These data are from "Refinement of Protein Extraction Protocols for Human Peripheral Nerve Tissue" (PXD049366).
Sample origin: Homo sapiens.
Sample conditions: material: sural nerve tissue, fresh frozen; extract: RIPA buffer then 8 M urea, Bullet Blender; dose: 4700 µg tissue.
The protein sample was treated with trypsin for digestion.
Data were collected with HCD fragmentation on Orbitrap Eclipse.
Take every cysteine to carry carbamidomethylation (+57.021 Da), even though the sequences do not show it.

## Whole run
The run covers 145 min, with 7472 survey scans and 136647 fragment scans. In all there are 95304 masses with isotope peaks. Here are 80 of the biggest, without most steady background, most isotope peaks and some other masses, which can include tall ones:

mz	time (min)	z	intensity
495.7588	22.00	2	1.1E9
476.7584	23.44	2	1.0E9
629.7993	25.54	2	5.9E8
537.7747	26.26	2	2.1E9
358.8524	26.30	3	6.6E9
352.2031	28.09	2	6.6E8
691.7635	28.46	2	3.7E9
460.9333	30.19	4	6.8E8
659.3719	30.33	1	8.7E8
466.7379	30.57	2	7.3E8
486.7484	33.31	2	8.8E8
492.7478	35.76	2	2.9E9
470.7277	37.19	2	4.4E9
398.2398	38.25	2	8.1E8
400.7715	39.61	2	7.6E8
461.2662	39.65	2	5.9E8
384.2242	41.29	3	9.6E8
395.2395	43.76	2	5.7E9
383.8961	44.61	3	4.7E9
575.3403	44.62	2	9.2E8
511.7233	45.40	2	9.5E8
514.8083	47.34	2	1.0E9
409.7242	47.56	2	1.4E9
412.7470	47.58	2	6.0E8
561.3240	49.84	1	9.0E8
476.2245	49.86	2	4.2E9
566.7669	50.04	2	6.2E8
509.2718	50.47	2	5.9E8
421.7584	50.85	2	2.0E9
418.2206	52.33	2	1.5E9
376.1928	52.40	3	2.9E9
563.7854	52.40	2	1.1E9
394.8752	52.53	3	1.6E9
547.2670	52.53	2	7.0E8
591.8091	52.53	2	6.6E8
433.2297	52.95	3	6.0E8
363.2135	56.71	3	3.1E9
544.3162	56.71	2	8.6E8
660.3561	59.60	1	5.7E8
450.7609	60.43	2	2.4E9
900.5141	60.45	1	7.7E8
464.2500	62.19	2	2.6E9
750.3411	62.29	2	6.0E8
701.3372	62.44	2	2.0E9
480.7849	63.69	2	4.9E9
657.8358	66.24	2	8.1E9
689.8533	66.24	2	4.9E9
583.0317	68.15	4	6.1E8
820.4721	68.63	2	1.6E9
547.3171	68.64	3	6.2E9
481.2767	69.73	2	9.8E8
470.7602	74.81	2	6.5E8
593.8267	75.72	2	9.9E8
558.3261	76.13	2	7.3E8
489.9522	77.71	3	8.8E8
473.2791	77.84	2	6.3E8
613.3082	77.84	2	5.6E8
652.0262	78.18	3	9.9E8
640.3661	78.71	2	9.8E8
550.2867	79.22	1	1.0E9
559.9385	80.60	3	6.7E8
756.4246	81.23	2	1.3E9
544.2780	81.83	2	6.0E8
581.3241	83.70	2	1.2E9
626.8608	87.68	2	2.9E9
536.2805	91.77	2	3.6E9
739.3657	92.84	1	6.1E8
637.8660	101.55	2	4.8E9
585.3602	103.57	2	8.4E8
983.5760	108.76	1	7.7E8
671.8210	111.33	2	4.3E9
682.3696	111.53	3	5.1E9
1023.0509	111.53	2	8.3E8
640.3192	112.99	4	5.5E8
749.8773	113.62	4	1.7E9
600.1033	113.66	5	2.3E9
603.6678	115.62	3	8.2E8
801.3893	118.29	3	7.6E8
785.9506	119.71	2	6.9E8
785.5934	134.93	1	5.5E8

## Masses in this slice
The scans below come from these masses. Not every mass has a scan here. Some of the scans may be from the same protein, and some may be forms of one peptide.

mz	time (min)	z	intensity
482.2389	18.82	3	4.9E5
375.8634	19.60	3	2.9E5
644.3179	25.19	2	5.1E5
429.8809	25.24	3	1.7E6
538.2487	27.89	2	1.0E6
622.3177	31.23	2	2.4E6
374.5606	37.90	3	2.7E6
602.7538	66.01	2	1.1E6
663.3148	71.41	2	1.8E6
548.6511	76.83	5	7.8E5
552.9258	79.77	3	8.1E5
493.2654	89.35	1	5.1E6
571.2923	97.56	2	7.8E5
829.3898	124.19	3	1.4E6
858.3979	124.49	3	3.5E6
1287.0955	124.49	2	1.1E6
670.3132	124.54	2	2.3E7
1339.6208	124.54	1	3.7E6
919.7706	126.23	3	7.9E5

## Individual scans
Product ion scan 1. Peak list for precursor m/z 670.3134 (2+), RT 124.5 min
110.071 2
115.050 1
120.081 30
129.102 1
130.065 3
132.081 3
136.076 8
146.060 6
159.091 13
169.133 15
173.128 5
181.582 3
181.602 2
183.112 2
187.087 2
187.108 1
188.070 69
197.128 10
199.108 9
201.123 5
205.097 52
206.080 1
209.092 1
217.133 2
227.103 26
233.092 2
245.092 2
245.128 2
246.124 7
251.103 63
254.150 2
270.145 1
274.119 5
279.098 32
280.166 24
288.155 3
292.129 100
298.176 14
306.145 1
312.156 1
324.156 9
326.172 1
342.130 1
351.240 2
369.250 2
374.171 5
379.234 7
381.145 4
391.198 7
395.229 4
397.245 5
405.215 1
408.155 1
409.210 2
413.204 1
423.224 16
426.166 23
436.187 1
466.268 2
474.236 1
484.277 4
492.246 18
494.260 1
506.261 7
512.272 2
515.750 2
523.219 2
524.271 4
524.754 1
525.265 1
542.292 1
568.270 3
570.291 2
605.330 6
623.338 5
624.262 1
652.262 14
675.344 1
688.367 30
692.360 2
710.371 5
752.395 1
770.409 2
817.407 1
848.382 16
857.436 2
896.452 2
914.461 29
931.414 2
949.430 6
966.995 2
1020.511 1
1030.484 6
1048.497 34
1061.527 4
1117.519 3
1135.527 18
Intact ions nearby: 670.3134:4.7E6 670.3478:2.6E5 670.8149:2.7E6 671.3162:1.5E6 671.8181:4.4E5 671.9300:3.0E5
Leading candidate: DYFPDPVTVTW (very strong)
What each peak is:
251.103 a2
205.097 y1
279.098 b2
120.081 Imm-F
914.461 y8
280.166 int. PVT-H2O
426.166 b3
1135.527 b10
298.176 int. PVT
159.091 Imm-W
136.076 Imm-Y
506.261 y4
605.330 y5
397.245 int. PVTV
1061.527 y9
1117.519 b10-H2O
523.219 b4
896.452 y8-H2O
187.087 y1-H2O
409.210 int. PDPV
817.407 y7
306.145 y2
408.155 b3-H2O
413.204 int. DPVT
312.156 int. DPV
405.215 y3

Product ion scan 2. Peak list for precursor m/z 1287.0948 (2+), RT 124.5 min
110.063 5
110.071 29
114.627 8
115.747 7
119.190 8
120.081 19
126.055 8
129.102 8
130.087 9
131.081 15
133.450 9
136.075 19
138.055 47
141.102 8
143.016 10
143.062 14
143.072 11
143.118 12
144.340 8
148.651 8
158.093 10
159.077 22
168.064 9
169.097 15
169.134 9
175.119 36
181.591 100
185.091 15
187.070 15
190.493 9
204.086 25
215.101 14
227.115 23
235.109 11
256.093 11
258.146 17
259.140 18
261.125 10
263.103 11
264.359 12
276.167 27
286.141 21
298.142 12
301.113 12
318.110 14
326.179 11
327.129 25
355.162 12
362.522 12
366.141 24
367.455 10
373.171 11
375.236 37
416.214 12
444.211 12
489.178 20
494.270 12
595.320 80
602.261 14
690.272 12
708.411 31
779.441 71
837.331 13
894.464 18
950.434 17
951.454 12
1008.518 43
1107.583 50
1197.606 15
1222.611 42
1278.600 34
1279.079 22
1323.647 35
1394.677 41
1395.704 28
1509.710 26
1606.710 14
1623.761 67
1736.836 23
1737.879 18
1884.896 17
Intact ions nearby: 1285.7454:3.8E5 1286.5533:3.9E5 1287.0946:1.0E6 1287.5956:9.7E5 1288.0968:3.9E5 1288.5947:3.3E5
Leading candidate: SAVDAMDFINDATDVNDALGYVTR (very strong)
Protein: Collagen alpha-1(VI) chain (COL6A1, P12109)
What each peak is:
595.320 y5
779.441 y7
1623.761 y15
1107.583 y10
1008.518 y9
1222.611 y11
1394.677 y13
375.236 y3
175.119 y1
1323.647 y12
1278.600 precursor-NH3^2
708.411 y6
276.167 y2
1509.710 y14
1736.836 y16
159.077 b2
286.141 int. AVD
136.075 Imm-Y
120.081 Imm-F
894.464 y8
259.140 y2-NH3
258.146 b3
950.434 b9
131.081 a2
187.070 int. DA
318.110 int. DAM
1606.710 y15-NH3
215.101 int. VD
837.331 b8
301.113 int. NDA
355.162 b4-H2O
690.272 b7
444.211 b5
416.214 a5
235.109 int. DF-CO
263.103 int. DF
373.171 b4
158.093 y1-NH3

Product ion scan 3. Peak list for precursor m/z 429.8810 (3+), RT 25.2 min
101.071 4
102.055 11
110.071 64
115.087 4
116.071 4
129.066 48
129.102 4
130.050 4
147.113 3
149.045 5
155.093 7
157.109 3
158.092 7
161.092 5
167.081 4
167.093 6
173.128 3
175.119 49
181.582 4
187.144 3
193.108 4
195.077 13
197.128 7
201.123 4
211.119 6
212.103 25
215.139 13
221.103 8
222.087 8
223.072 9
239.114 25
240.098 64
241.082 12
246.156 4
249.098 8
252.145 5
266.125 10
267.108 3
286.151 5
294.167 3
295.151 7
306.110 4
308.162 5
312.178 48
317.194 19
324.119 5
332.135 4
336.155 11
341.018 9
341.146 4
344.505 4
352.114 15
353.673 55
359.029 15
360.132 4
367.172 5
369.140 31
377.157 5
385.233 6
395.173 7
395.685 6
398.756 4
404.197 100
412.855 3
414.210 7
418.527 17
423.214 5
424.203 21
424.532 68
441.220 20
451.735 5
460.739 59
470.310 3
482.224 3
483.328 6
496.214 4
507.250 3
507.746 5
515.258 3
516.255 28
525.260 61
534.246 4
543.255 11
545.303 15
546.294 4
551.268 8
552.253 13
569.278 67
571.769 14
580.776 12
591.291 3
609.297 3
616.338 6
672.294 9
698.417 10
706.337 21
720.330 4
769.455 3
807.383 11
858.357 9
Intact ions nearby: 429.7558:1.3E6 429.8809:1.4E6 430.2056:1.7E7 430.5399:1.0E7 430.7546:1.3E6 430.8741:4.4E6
Leading candidate: REQEEADIAAR (strong)
Protein: Sorbin and SH3 domain-containing protein 1 (SORBS1, Q9BX66)
What each peak is:
175.119 y1
424.203 precursor-NH3^3
317.194 y3
545.303 y5
102.055 Imm-E
543.255 b4
858.357 b7
672.294 b5
158.092 y1-NH3
414.210 b3
616.338 y6
286.151 b2
246.156 y2
101.071 Imm-Q
157.109 y1-H2O
515.258 a4

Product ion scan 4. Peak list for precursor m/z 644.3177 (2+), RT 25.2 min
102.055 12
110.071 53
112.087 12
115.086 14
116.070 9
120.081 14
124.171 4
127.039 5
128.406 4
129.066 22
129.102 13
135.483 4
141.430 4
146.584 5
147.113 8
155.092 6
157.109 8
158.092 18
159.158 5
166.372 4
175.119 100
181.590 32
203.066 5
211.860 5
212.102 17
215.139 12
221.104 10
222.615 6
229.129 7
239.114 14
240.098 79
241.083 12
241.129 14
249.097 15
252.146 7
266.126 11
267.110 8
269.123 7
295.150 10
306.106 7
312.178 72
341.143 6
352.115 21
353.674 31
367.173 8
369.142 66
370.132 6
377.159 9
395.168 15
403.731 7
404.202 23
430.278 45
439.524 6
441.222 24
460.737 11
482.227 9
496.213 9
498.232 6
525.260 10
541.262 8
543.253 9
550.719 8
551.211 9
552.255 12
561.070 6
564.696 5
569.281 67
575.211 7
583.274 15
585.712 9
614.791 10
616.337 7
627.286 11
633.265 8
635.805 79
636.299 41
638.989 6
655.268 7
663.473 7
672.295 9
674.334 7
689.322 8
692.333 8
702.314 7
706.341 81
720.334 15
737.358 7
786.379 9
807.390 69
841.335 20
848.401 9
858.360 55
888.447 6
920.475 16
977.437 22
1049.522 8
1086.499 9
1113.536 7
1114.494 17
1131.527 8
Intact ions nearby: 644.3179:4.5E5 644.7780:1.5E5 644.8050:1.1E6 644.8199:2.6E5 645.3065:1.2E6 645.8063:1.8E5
The same neutral mass as scan 3, in a different charge state and at about the same time. The peaks in common include scan 3's b4, b5, b7, y1 and y6.
Leading candidate: REQEEADIAAR (very strong)
Protein: Sorbin and SH3 domain-containing protein 1 (SORBS1, Q9BX66)
What each peak is:
175.119 y1
635.805 precursor-NH3^2
858.360 b7
430.278 y4
841.335 b7-NH3
158.092 y1-NH3
1114.494 y10-NH3
102.055 Imm-E
112.087 Imm-R-NH3
672.295 b5
543.253 b4
157.109 y1-H2O
1131.527 y10
616.337 y6
229.129 y2-NH3
269.123 b2-NH3
655.268 b5-NH3

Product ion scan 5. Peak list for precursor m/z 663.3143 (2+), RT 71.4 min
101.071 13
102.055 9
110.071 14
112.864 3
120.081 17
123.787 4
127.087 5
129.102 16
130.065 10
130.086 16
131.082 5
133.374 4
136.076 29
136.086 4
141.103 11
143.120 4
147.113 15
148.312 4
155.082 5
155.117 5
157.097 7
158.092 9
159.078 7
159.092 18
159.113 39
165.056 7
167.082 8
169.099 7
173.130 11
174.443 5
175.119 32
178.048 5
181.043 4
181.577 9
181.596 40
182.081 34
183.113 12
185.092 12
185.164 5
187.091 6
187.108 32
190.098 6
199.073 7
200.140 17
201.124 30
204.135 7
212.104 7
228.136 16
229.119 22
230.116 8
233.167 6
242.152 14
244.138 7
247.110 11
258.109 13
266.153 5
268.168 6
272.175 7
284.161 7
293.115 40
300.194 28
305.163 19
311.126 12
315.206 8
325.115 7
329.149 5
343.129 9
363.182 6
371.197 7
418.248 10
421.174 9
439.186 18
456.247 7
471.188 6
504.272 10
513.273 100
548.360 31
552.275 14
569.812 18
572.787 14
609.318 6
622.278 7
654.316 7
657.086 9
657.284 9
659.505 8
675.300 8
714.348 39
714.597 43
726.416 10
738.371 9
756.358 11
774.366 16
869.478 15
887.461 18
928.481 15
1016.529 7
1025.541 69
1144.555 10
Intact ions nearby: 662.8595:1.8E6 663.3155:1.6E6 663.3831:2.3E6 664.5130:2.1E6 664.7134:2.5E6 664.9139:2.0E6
Leading candidate: VQSGSESVIQEY (very strong)
Protein: Plectin (PLEC, Q15149)
What each peak is:
293.115 y2-H2O
182.081 y1
136.076 Imm-Y
887.461 b9
439.186 y3
200.140 a2
774.366 b8
228.136 b2
552.275 y4
101.071 Imm-Q
311.126 y2
756.358 b8-H2O
1144.555 b11
657.284 b7-H2O
421.174 y3-H2O
738.371 y6
102.055 Imm-E
675.300 b7
654.316 precursor-H2O^2

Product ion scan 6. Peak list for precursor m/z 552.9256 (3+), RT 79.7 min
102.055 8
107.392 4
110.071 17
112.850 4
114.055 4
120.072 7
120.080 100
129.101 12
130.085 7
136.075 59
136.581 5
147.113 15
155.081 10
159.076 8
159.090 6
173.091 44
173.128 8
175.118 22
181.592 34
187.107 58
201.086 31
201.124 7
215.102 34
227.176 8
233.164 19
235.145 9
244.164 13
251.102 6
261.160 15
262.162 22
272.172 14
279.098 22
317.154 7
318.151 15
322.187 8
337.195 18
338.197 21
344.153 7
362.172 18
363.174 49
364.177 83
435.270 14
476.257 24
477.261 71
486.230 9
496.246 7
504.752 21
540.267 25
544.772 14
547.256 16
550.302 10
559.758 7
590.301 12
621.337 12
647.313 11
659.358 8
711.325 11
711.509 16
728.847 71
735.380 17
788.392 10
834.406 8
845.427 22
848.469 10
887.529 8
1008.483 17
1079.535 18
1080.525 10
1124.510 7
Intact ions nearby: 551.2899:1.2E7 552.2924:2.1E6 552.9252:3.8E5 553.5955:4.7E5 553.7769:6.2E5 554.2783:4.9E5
Leading candidate: AEYDVAYGESHLFR (very strong)
Protein: Collagen alpha-1(VI) chain (COL6A1, P12109)
What each peak is:
120.080 Imm-F
728.847 y12^2
136.075 Imm-Y
173.091 a2
201.086 b2
540.267 y9^2
175.118 y1
845.427 y7
504.752 y8^2
1079.535 y9
110.071 Imm-H
1008.483 y8
547.256 precursor-NH3^3
435.270 y3
647.313 y11^2
788.392 y6
486.230 y12^3
322.187 y2
659.358 y5
102.055 Imm-E

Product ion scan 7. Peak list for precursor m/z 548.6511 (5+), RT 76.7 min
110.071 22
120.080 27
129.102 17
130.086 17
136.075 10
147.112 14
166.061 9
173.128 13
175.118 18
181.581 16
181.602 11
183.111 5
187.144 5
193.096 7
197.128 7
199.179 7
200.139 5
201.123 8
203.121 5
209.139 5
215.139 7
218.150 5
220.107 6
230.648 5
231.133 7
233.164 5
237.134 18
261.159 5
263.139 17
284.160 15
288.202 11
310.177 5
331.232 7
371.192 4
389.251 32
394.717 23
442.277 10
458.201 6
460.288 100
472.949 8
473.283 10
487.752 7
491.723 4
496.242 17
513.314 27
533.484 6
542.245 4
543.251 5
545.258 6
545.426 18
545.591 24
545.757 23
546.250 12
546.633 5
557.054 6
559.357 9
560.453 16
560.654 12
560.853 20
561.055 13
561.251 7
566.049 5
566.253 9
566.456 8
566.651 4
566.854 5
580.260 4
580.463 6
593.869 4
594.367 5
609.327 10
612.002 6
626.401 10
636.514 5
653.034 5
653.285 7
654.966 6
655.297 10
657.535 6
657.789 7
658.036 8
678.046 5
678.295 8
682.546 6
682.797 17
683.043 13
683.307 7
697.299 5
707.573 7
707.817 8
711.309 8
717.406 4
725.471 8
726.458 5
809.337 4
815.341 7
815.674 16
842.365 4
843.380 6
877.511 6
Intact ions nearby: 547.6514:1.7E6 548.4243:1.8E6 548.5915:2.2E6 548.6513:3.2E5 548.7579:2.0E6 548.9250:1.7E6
Leading candidate: none found

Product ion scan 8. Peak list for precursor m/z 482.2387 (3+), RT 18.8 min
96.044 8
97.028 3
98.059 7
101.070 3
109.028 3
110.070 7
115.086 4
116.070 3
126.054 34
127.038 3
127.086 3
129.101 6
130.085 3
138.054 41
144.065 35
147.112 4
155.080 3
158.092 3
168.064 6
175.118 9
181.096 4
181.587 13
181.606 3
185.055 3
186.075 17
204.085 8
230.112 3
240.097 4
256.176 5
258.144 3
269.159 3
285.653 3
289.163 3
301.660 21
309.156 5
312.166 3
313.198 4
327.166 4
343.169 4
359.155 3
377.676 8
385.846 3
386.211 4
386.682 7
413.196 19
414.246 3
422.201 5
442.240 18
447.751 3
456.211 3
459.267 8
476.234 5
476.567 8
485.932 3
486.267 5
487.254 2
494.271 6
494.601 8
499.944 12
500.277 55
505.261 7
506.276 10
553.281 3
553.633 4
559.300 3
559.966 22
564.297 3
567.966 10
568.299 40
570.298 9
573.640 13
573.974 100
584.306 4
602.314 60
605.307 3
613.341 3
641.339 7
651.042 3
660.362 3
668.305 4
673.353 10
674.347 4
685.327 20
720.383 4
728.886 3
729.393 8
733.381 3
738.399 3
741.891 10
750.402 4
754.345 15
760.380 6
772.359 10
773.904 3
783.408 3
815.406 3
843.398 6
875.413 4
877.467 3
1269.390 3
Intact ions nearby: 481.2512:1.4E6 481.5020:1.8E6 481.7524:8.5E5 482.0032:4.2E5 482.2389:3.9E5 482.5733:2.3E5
Leading candidate: RVGEQDSAPTQEK (very strong)
Protein: Sorbin and SH3 domain-containing protein 1 (SORBS1, Q9BX66)
What each peak is:
602.314 y5
301.660 y5^2
685.327 b6
413.196 b8-H2O^2
442.240 b4
754.345 b7-H2O
673.353 y6
772.359 b7
570.298 b5
476.567 precursor-NH3^3
377.676 b7-H2O^2
505.261 y4
386.682 b7^2
760.380 y7
129.101 y1-H2O
843.398 b8
476.234 precursor-H2O^3
256.176 b2
422.201 b8^2
309.156 int. PTQ-H2O
343.169 b6^2
668.305 b6-NH3
147.112 y1
313.198 b3
875.413 y8
327.166 int. PTQ
584.306 y5-H2O
414.246 a4
359.155 int. TQE
130.085 y1-NH3
456.211 int. PTQE
101.070 Imm-Q
285.653 b5^2
258.144 y2-H2O
487.254 y4-H2O

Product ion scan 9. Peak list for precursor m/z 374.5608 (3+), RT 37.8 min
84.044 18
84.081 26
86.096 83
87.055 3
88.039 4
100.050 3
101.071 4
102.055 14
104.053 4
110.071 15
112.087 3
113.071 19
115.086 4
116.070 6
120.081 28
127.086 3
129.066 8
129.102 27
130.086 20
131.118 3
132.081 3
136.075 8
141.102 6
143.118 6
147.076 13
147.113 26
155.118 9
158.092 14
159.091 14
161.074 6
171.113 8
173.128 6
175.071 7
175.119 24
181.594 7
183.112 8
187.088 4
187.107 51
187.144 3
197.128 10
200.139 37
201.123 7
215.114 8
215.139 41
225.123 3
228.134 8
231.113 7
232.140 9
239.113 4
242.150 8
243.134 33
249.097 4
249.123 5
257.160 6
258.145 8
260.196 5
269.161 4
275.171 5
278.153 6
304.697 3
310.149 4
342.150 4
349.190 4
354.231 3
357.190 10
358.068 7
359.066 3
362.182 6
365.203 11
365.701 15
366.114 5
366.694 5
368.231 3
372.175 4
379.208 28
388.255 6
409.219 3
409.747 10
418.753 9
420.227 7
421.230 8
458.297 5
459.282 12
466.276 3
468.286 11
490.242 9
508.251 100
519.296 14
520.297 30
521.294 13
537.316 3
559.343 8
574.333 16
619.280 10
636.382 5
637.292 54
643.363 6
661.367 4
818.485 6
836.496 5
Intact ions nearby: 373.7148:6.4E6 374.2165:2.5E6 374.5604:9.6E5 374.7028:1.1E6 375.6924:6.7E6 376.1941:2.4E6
Leading candidate: KVTHAVVTVPA (moderate)
Protein: Endoplasmic reticulum chaperone BiP (HSPA5, P11021), if the peptide is right
What each peak is:
187.107 y2
84.081 Imm-K-NH3
110.071 Imm-H
459.282 b9-H2O^2
468.286 b9^2
409.747 b8-H2O^2
418.753 b8^2
818.485 b8-H2O
836.496 b8
636.382 b6
269.161 b5^2
466.276 b4
537.316 b5
368.231 b7^2

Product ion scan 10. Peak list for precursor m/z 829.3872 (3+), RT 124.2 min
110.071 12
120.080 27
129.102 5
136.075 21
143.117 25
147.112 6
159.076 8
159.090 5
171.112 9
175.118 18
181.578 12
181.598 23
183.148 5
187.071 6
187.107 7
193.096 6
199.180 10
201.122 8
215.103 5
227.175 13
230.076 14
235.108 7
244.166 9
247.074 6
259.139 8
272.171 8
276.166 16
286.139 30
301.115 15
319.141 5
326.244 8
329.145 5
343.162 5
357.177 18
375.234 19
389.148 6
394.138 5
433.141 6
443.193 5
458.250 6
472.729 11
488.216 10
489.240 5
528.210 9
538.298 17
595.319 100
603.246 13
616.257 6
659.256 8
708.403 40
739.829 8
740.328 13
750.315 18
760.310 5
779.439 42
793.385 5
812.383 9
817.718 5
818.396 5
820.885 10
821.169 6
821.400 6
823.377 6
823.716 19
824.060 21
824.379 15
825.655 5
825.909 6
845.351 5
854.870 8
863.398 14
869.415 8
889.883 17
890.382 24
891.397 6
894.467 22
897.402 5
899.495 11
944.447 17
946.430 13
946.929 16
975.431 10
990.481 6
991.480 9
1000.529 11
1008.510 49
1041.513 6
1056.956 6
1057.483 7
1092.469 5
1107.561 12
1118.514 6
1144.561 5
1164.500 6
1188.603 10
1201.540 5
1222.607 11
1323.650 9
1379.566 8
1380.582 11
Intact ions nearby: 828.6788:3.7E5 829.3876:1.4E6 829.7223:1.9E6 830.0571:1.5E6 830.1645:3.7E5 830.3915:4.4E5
Relative to scan 2, the neutral mass is about 87.04 Da lighter. The peaks in common include scan 2's y3, y5, y6, y7, y8, y9, y11 and y12. Shifted by that mass: that scan's b3 to 171.112 (b2 here), b4 to 286.139 (b3 here), b5 to 357.177 (b4 here), b7 to 603.246 (b6 here), b9 to 863.398 (b8 here).
Leading candidate: AVDAMDFINDATDVNDALGYVTR (very strong)
Protein: Collagen alpha-1(VI) chain (COL6A1, P12109)
What each peak is:
595.319 y5
1008.510 y9
779.439 y7
708.403 y6
286.139 b3
120.080 Imm-F
143.117 a2
894.467 y8
136.075 Imm-Y
823.716 precursor-NH3^3
375.234 y3
357.177 b4
175.118 y1
750.315 b7
538.298 y4
276.166 y2
301.115 int. NDA
230.076 int. ND
863.398 b8
603.246 b6
1222.607 y11
488.216 b5
991.480 y9-NH3
1323.650 y12
812.383 y15^2
171.112 b2
159.076 int. DA-CO
1379.566 b13
201.122 int. VT
259.139 y2-NH3
187.107 int. VD-CO
187.071 int. DA
823.377 precursor-H2O^3
433.141 int. DAMD
247.074 int. MD
1092.469 b10
343.162 int. IND
329.145 int. DVN
215.103 int. VD

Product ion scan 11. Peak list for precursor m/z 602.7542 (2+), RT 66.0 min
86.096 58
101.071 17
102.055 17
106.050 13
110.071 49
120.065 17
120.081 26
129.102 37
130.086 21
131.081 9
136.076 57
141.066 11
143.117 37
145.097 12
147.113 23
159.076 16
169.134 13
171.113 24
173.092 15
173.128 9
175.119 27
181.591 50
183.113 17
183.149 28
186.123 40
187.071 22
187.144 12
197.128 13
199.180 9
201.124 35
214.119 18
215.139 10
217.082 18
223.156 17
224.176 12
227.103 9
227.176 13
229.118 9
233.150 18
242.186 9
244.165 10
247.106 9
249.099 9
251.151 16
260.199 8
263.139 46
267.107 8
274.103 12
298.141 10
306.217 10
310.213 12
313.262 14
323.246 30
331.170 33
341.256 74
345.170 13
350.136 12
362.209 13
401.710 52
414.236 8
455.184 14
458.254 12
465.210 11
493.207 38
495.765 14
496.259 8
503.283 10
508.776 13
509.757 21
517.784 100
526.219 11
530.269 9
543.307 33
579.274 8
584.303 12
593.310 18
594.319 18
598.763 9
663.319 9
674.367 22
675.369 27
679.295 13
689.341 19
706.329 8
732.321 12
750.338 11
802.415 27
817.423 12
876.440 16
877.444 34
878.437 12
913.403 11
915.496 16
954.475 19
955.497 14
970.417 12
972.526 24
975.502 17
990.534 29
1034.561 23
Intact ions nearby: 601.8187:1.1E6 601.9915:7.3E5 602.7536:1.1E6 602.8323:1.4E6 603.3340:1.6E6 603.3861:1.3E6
Leading candidate: TAEYDVAYGES (moderate)
Protein: Collagen alpha-1(VI) chain (COL6A1, P12109), if the peptide is right
What each peak is:
136.076 Imm-Y
217.082 y2-H2O
102.055 Imm-E
173.092 b2
455.184 y4
106.050 y1
679.295 b6
145.097 a2
274.103 y3-H2O
732.321 b7-H2O
970.417 b9
526.219 y5
750.338 b7
465.210 b4
913.403 b8

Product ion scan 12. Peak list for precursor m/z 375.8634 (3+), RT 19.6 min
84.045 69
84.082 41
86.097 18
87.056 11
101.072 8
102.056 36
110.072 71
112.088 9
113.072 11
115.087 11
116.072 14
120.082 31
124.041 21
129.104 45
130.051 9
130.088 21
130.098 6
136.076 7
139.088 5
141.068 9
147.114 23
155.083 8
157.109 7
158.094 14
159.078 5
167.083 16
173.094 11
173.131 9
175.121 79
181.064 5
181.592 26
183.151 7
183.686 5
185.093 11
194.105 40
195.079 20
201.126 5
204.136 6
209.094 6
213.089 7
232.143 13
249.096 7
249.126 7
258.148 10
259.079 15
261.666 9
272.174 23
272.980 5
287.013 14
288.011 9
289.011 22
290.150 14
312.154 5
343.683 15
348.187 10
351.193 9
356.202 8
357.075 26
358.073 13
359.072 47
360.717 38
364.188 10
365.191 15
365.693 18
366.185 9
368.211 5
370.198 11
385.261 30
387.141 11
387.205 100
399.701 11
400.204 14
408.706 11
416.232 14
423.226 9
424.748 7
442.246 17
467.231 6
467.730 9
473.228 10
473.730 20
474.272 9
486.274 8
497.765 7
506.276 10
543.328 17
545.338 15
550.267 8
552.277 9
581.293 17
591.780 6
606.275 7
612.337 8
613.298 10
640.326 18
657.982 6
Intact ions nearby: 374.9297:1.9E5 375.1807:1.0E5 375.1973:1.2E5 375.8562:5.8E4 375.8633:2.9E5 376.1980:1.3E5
Leading candidate: NQRPSGVPDR (very strong)
Protein: Immunoglobulin lambda variable 1-47 (IGLV1-47, P01700) (or a close relative)
What each peak is:
387.205 y3
175.121 y1
84.045 Imm-Q-NH3
194.105 y3^2
640.326 b6
442.246 y8^2
158.094 y1-NH3
290.150 y2
370.198 b7^2
87.056 a1
613.298 y6-NH3
506.276 y9^2
112.088 Imm-R-NH3
467.730 b9-NH3^2
486.274 y4
101.072 Imm-Q
497.765 y9-NH3^2
157.109 y1-H2O
467.231 b9-H2O^2
312.154 b6-NH3^2

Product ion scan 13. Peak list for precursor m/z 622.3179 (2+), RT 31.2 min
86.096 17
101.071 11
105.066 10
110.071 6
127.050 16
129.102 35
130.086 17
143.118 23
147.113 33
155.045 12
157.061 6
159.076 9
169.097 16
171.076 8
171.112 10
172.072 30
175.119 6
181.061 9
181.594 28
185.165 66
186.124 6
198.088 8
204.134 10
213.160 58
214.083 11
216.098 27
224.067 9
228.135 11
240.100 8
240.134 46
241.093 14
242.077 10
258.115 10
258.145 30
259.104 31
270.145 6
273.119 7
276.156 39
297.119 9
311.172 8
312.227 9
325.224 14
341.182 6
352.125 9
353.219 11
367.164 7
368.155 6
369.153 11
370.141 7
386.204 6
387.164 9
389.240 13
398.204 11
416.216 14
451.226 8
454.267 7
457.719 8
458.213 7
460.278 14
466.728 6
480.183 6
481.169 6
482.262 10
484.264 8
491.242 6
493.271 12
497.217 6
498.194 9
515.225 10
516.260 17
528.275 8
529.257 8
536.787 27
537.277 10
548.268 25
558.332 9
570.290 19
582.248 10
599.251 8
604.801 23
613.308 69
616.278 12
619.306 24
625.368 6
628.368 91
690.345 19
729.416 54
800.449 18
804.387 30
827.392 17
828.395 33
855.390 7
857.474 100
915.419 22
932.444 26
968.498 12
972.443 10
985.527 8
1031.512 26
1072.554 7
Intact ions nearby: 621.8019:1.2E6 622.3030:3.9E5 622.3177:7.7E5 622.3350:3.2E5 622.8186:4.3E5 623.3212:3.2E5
Leading candidate: GNSQGATPAAIEK (very strong)
Protein: Collagen alpha-1(VI) chain (COL6A1, P12109)
What each peak is:
857.474 y9
628.368 y6
613.308 precursor-H2O^2
729.416 y7
240.134 int. PAA
276.156 y2
129.102 y1-H2O
147.113 y1
259.104 b3
258.145 y2-H2O
172.072 b2
216.098 int. SQ
536.787 y11^2
800.449 y8
86.096 Imm-L/I
130.086 y1-NH3
169.097 int. PA
460.278 y4
241.093 b3-H2O
389.240 y3
155.045 b2-NH3
616.278 b7
968.498 b11
493.271 y10^2
101.071 Imm-Q
353.219 int. PAAI
369.153 b4-H2O
515.225 b6
242.077 b3-NH3
482.262 int. PAAIE
387.164 b4
498.194 b6-NH3
198.088 int. SQ-H2O
528.275 y11-NH3^2
484.264 y10-H2O^2
599.251 b7-NH3
985.527 y10
370.141 b4-NH3
273.119 int. SQG
1072.554 y11
855.390 b10
270.145 int. ATP
497.217 b6-H2O
341.182 int. ATPA

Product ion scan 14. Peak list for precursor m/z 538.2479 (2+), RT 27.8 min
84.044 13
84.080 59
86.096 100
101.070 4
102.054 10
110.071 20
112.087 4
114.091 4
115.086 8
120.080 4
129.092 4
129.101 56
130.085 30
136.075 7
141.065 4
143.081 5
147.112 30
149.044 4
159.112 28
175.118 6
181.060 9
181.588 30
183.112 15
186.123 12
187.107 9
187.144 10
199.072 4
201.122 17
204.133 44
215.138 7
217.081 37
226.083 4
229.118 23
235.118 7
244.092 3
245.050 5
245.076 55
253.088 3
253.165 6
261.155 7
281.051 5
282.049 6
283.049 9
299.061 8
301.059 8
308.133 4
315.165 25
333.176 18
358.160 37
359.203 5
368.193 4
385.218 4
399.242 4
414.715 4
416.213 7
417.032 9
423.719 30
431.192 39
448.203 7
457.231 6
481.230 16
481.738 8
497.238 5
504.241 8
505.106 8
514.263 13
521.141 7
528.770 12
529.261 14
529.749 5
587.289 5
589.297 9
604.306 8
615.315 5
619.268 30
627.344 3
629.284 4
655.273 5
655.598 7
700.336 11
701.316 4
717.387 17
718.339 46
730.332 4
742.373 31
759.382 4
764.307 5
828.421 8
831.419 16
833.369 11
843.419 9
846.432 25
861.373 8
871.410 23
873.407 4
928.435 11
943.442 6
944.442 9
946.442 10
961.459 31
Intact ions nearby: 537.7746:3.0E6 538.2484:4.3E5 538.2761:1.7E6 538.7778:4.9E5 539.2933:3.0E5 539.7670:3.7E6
Leading candidate: EDLEAVEDR (strong)
Protein: Coiled-coil domain-containing protein 150 (CCDC150, Q8NCX0)
What each peak is:
86.096 Imm-L/I
245.076 b2
718.339 y6
358.160 b3
217.081 a2
831.419 y7
84.044 Imm-E-H2O
700.336 y6-H2O
928.435 y8-H2O
946.442 y8
102.054 a1
589.297 y5
416.213 y7^2
175.118 y1
701.316 y6-NH3
112.087 Imm-R-NH3
Probable co-eluting peptide: LDELRDEGK, charge 2, m/z 537.77; its peaks: y1 147.112, y2 204.133, b2 229.118, y3 333.176, y4 448.203, y5 604.306, b5 627.344, y6 717.387, b6 742.373, y7 846.432, b7 871.410, y8 961.459

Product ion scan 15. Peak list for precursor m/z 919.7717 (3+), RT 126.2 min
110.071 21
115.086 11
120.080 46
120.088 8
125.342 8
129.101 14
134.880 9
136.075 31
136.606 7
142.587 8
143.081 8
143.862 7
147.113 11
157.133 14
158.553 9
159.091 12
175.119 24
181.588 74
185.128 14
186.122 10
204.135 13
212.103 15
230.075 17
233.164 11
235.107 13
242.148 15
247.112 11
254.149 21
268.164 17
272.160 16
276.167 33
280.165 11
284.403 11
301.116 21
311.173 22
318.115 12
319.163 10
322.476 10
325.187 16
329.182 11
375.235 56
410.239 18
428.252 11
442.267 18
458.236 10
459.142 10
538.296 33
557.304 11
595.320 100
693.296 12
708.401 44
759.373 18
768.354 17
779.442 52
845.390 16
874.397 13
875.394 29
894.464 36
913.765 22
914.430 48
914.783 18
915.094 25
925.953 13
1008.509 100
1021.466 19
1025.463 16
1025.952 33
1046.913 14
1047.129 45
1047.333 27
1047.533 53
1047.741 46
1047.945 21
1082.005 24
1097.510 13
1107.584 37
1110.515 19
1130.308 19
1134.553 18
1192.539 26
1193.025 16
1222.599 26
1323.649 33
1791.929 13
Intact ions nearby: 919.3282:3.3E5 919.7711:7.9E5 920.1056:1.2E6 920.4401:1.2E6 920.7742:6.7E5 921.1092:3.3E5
Compared with scan 2, this peptide measures about 184.12 Da heavier. Shared peaks include that scan's y5, y6, y7, y8, y9, y10, y11 and y12. Shifted by that mass: that scan's b3 to 442.267 (b5 here), b7 to 874.397 (b9 here), b8 to 1021.466 (b10 here), b9 to 1134.553 (b11 here).
Leading candidate: LASAVDAMDFINDATDVNDALGYVTR (very strong)
Protein: Collagen alpha-1(VI) chain (COL6A1, P12109)
What each peak is:
1008.509 y9
595.320 y5
375.235 y3
779.442 y7
120.080 Imm-F
708.401 y6
1107.584 y10
894.464 y8
538.296 y4
276.167 y2
1323.649 y12
136.075 Imm-Y
1222.599 y11
175.119 y1
913.765 precursor-H2O^3
254.149 b3-H2O
301.116 int. NDA
1021.466 b10
759.373 b8
442.267 b5
1134.553 b11
230.075 int. ND
272.160 b3
325.187 b4-H2O
242.148 int. ALG
157.133 a2
185.128 b2
874.397 b9
329.182 int. ASAV

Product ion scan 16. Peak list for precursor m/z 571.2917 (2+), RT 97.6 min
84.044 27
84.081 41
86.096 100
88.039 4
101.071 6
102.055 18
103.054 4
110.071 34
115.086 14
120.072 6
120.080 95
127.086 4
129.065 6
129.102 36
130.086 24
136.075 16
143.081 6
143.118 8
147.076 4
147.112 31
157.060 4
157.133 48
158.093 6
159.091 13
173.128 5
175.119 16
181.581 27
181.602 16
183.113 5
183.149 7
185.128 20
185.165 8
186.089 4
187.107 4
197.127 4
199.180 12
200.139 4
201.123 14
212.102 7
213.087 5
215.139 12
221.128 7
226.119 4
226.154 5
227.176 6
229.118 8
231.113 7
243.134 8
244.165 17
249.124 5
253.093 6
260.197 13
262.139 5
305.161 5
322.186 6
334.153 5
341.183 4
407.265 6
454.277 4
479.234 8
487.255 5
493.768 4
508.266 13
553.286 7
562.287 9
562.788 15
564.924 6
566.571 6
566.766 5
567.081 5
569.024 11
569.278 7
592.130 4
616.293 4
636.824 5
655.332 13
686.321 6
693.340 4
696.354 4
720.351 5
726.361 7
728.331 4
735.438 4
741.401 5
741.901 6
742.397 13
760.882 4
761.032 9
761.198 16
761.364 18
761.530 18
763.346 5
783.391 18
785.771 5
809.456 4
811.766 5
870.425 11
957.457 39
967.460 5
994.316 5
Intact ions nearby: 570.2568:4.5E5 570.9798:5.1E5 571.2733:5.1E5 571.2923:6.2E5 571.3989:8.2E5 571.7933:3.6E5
Leading candidate: ALSSGAFWFR (very strong)
Protein: Microfibril-associated glycoprotein 4 (MFAP4, P55083)
What each peak is:
86.096 Imm-L/I
120.080 Imm-F
157.133 a2
957.457 y8
185.128 b2
783.391 y6
244.165 a3
175.119 y1
655.332 y4
159.091 Imm-W
508.266 y3
870.425 y7
562.287 precursor-H2O^2
479.234 y8^2
726.361 y5
158.093 y1-NH3
322.186 y2
967.460 b9
487.255 b6
305.161 y2-NH3
341.183 b4-H2O

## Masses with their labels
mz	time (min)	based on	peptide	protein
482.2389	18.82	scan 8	RVGEQDSAPTQEK	SORBS1
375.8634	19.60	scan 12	NQRPSGVPDR	IGLV1-47 (or a close relative)
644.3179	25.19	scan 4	REQEEADIAAR	SORBS1
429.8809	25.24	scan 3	REQEEADIAAR	SORBS1
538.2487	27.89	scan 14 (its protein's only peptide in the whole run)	EDLEAVEDR	CCDC150 (rests on one peptide)
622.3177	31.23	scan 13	GNSQGATPAAIEK	COL6A1
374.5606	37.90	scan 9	KVTHAVVTVPA (uncertain)	HSPA5, if the peptide is right
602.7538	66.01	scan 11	TAEYDVAYGES (uncertain)	COL6A1, if the peptide is right
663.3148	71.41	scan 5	VQSGSESVIQEY	PLEC
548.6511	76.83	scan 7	unknown	-
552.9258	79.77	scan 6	AEYDVAYGESHLFR	COL6A1
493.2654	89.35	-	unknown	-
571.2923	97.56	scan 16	ALSSGAFWFR	MFAP4
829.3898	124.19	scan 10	AVDAMDFINDATDVNDALGYVTR	COL6A1
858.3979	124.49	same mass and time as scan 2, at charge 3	SAVDAMDFINDATDVNDALGYVTR	COL6A1
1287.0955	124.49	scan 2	SAVDAMDFINDATDVNDALGYVTR	COL6A1
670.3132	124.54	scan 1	DYFPDPVTVTW	-
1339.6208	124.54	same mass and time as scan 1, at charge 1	DYFPDPVTVTW	-
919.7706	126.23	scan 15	LASAVDAMDFINDATDVNDALGYVTR	COL6A1

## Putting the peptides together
- Scans 2, 6, 10, 13 and 15: 5 peptides of Collagen alpha-1(VI) chain (COL6A1, P12109). These scans cover residues 900-925, 945-957 and 992-1005 of its 1028 residues. Scan 11 may belong here too.
- Scans 3, 4 and 8: 2 peptides of Sorbin and SH3 domain-containing protein 1 (SORBS1, Q9BX66). These scans cover residues 335-347 and 749-759 of its 1292 residues.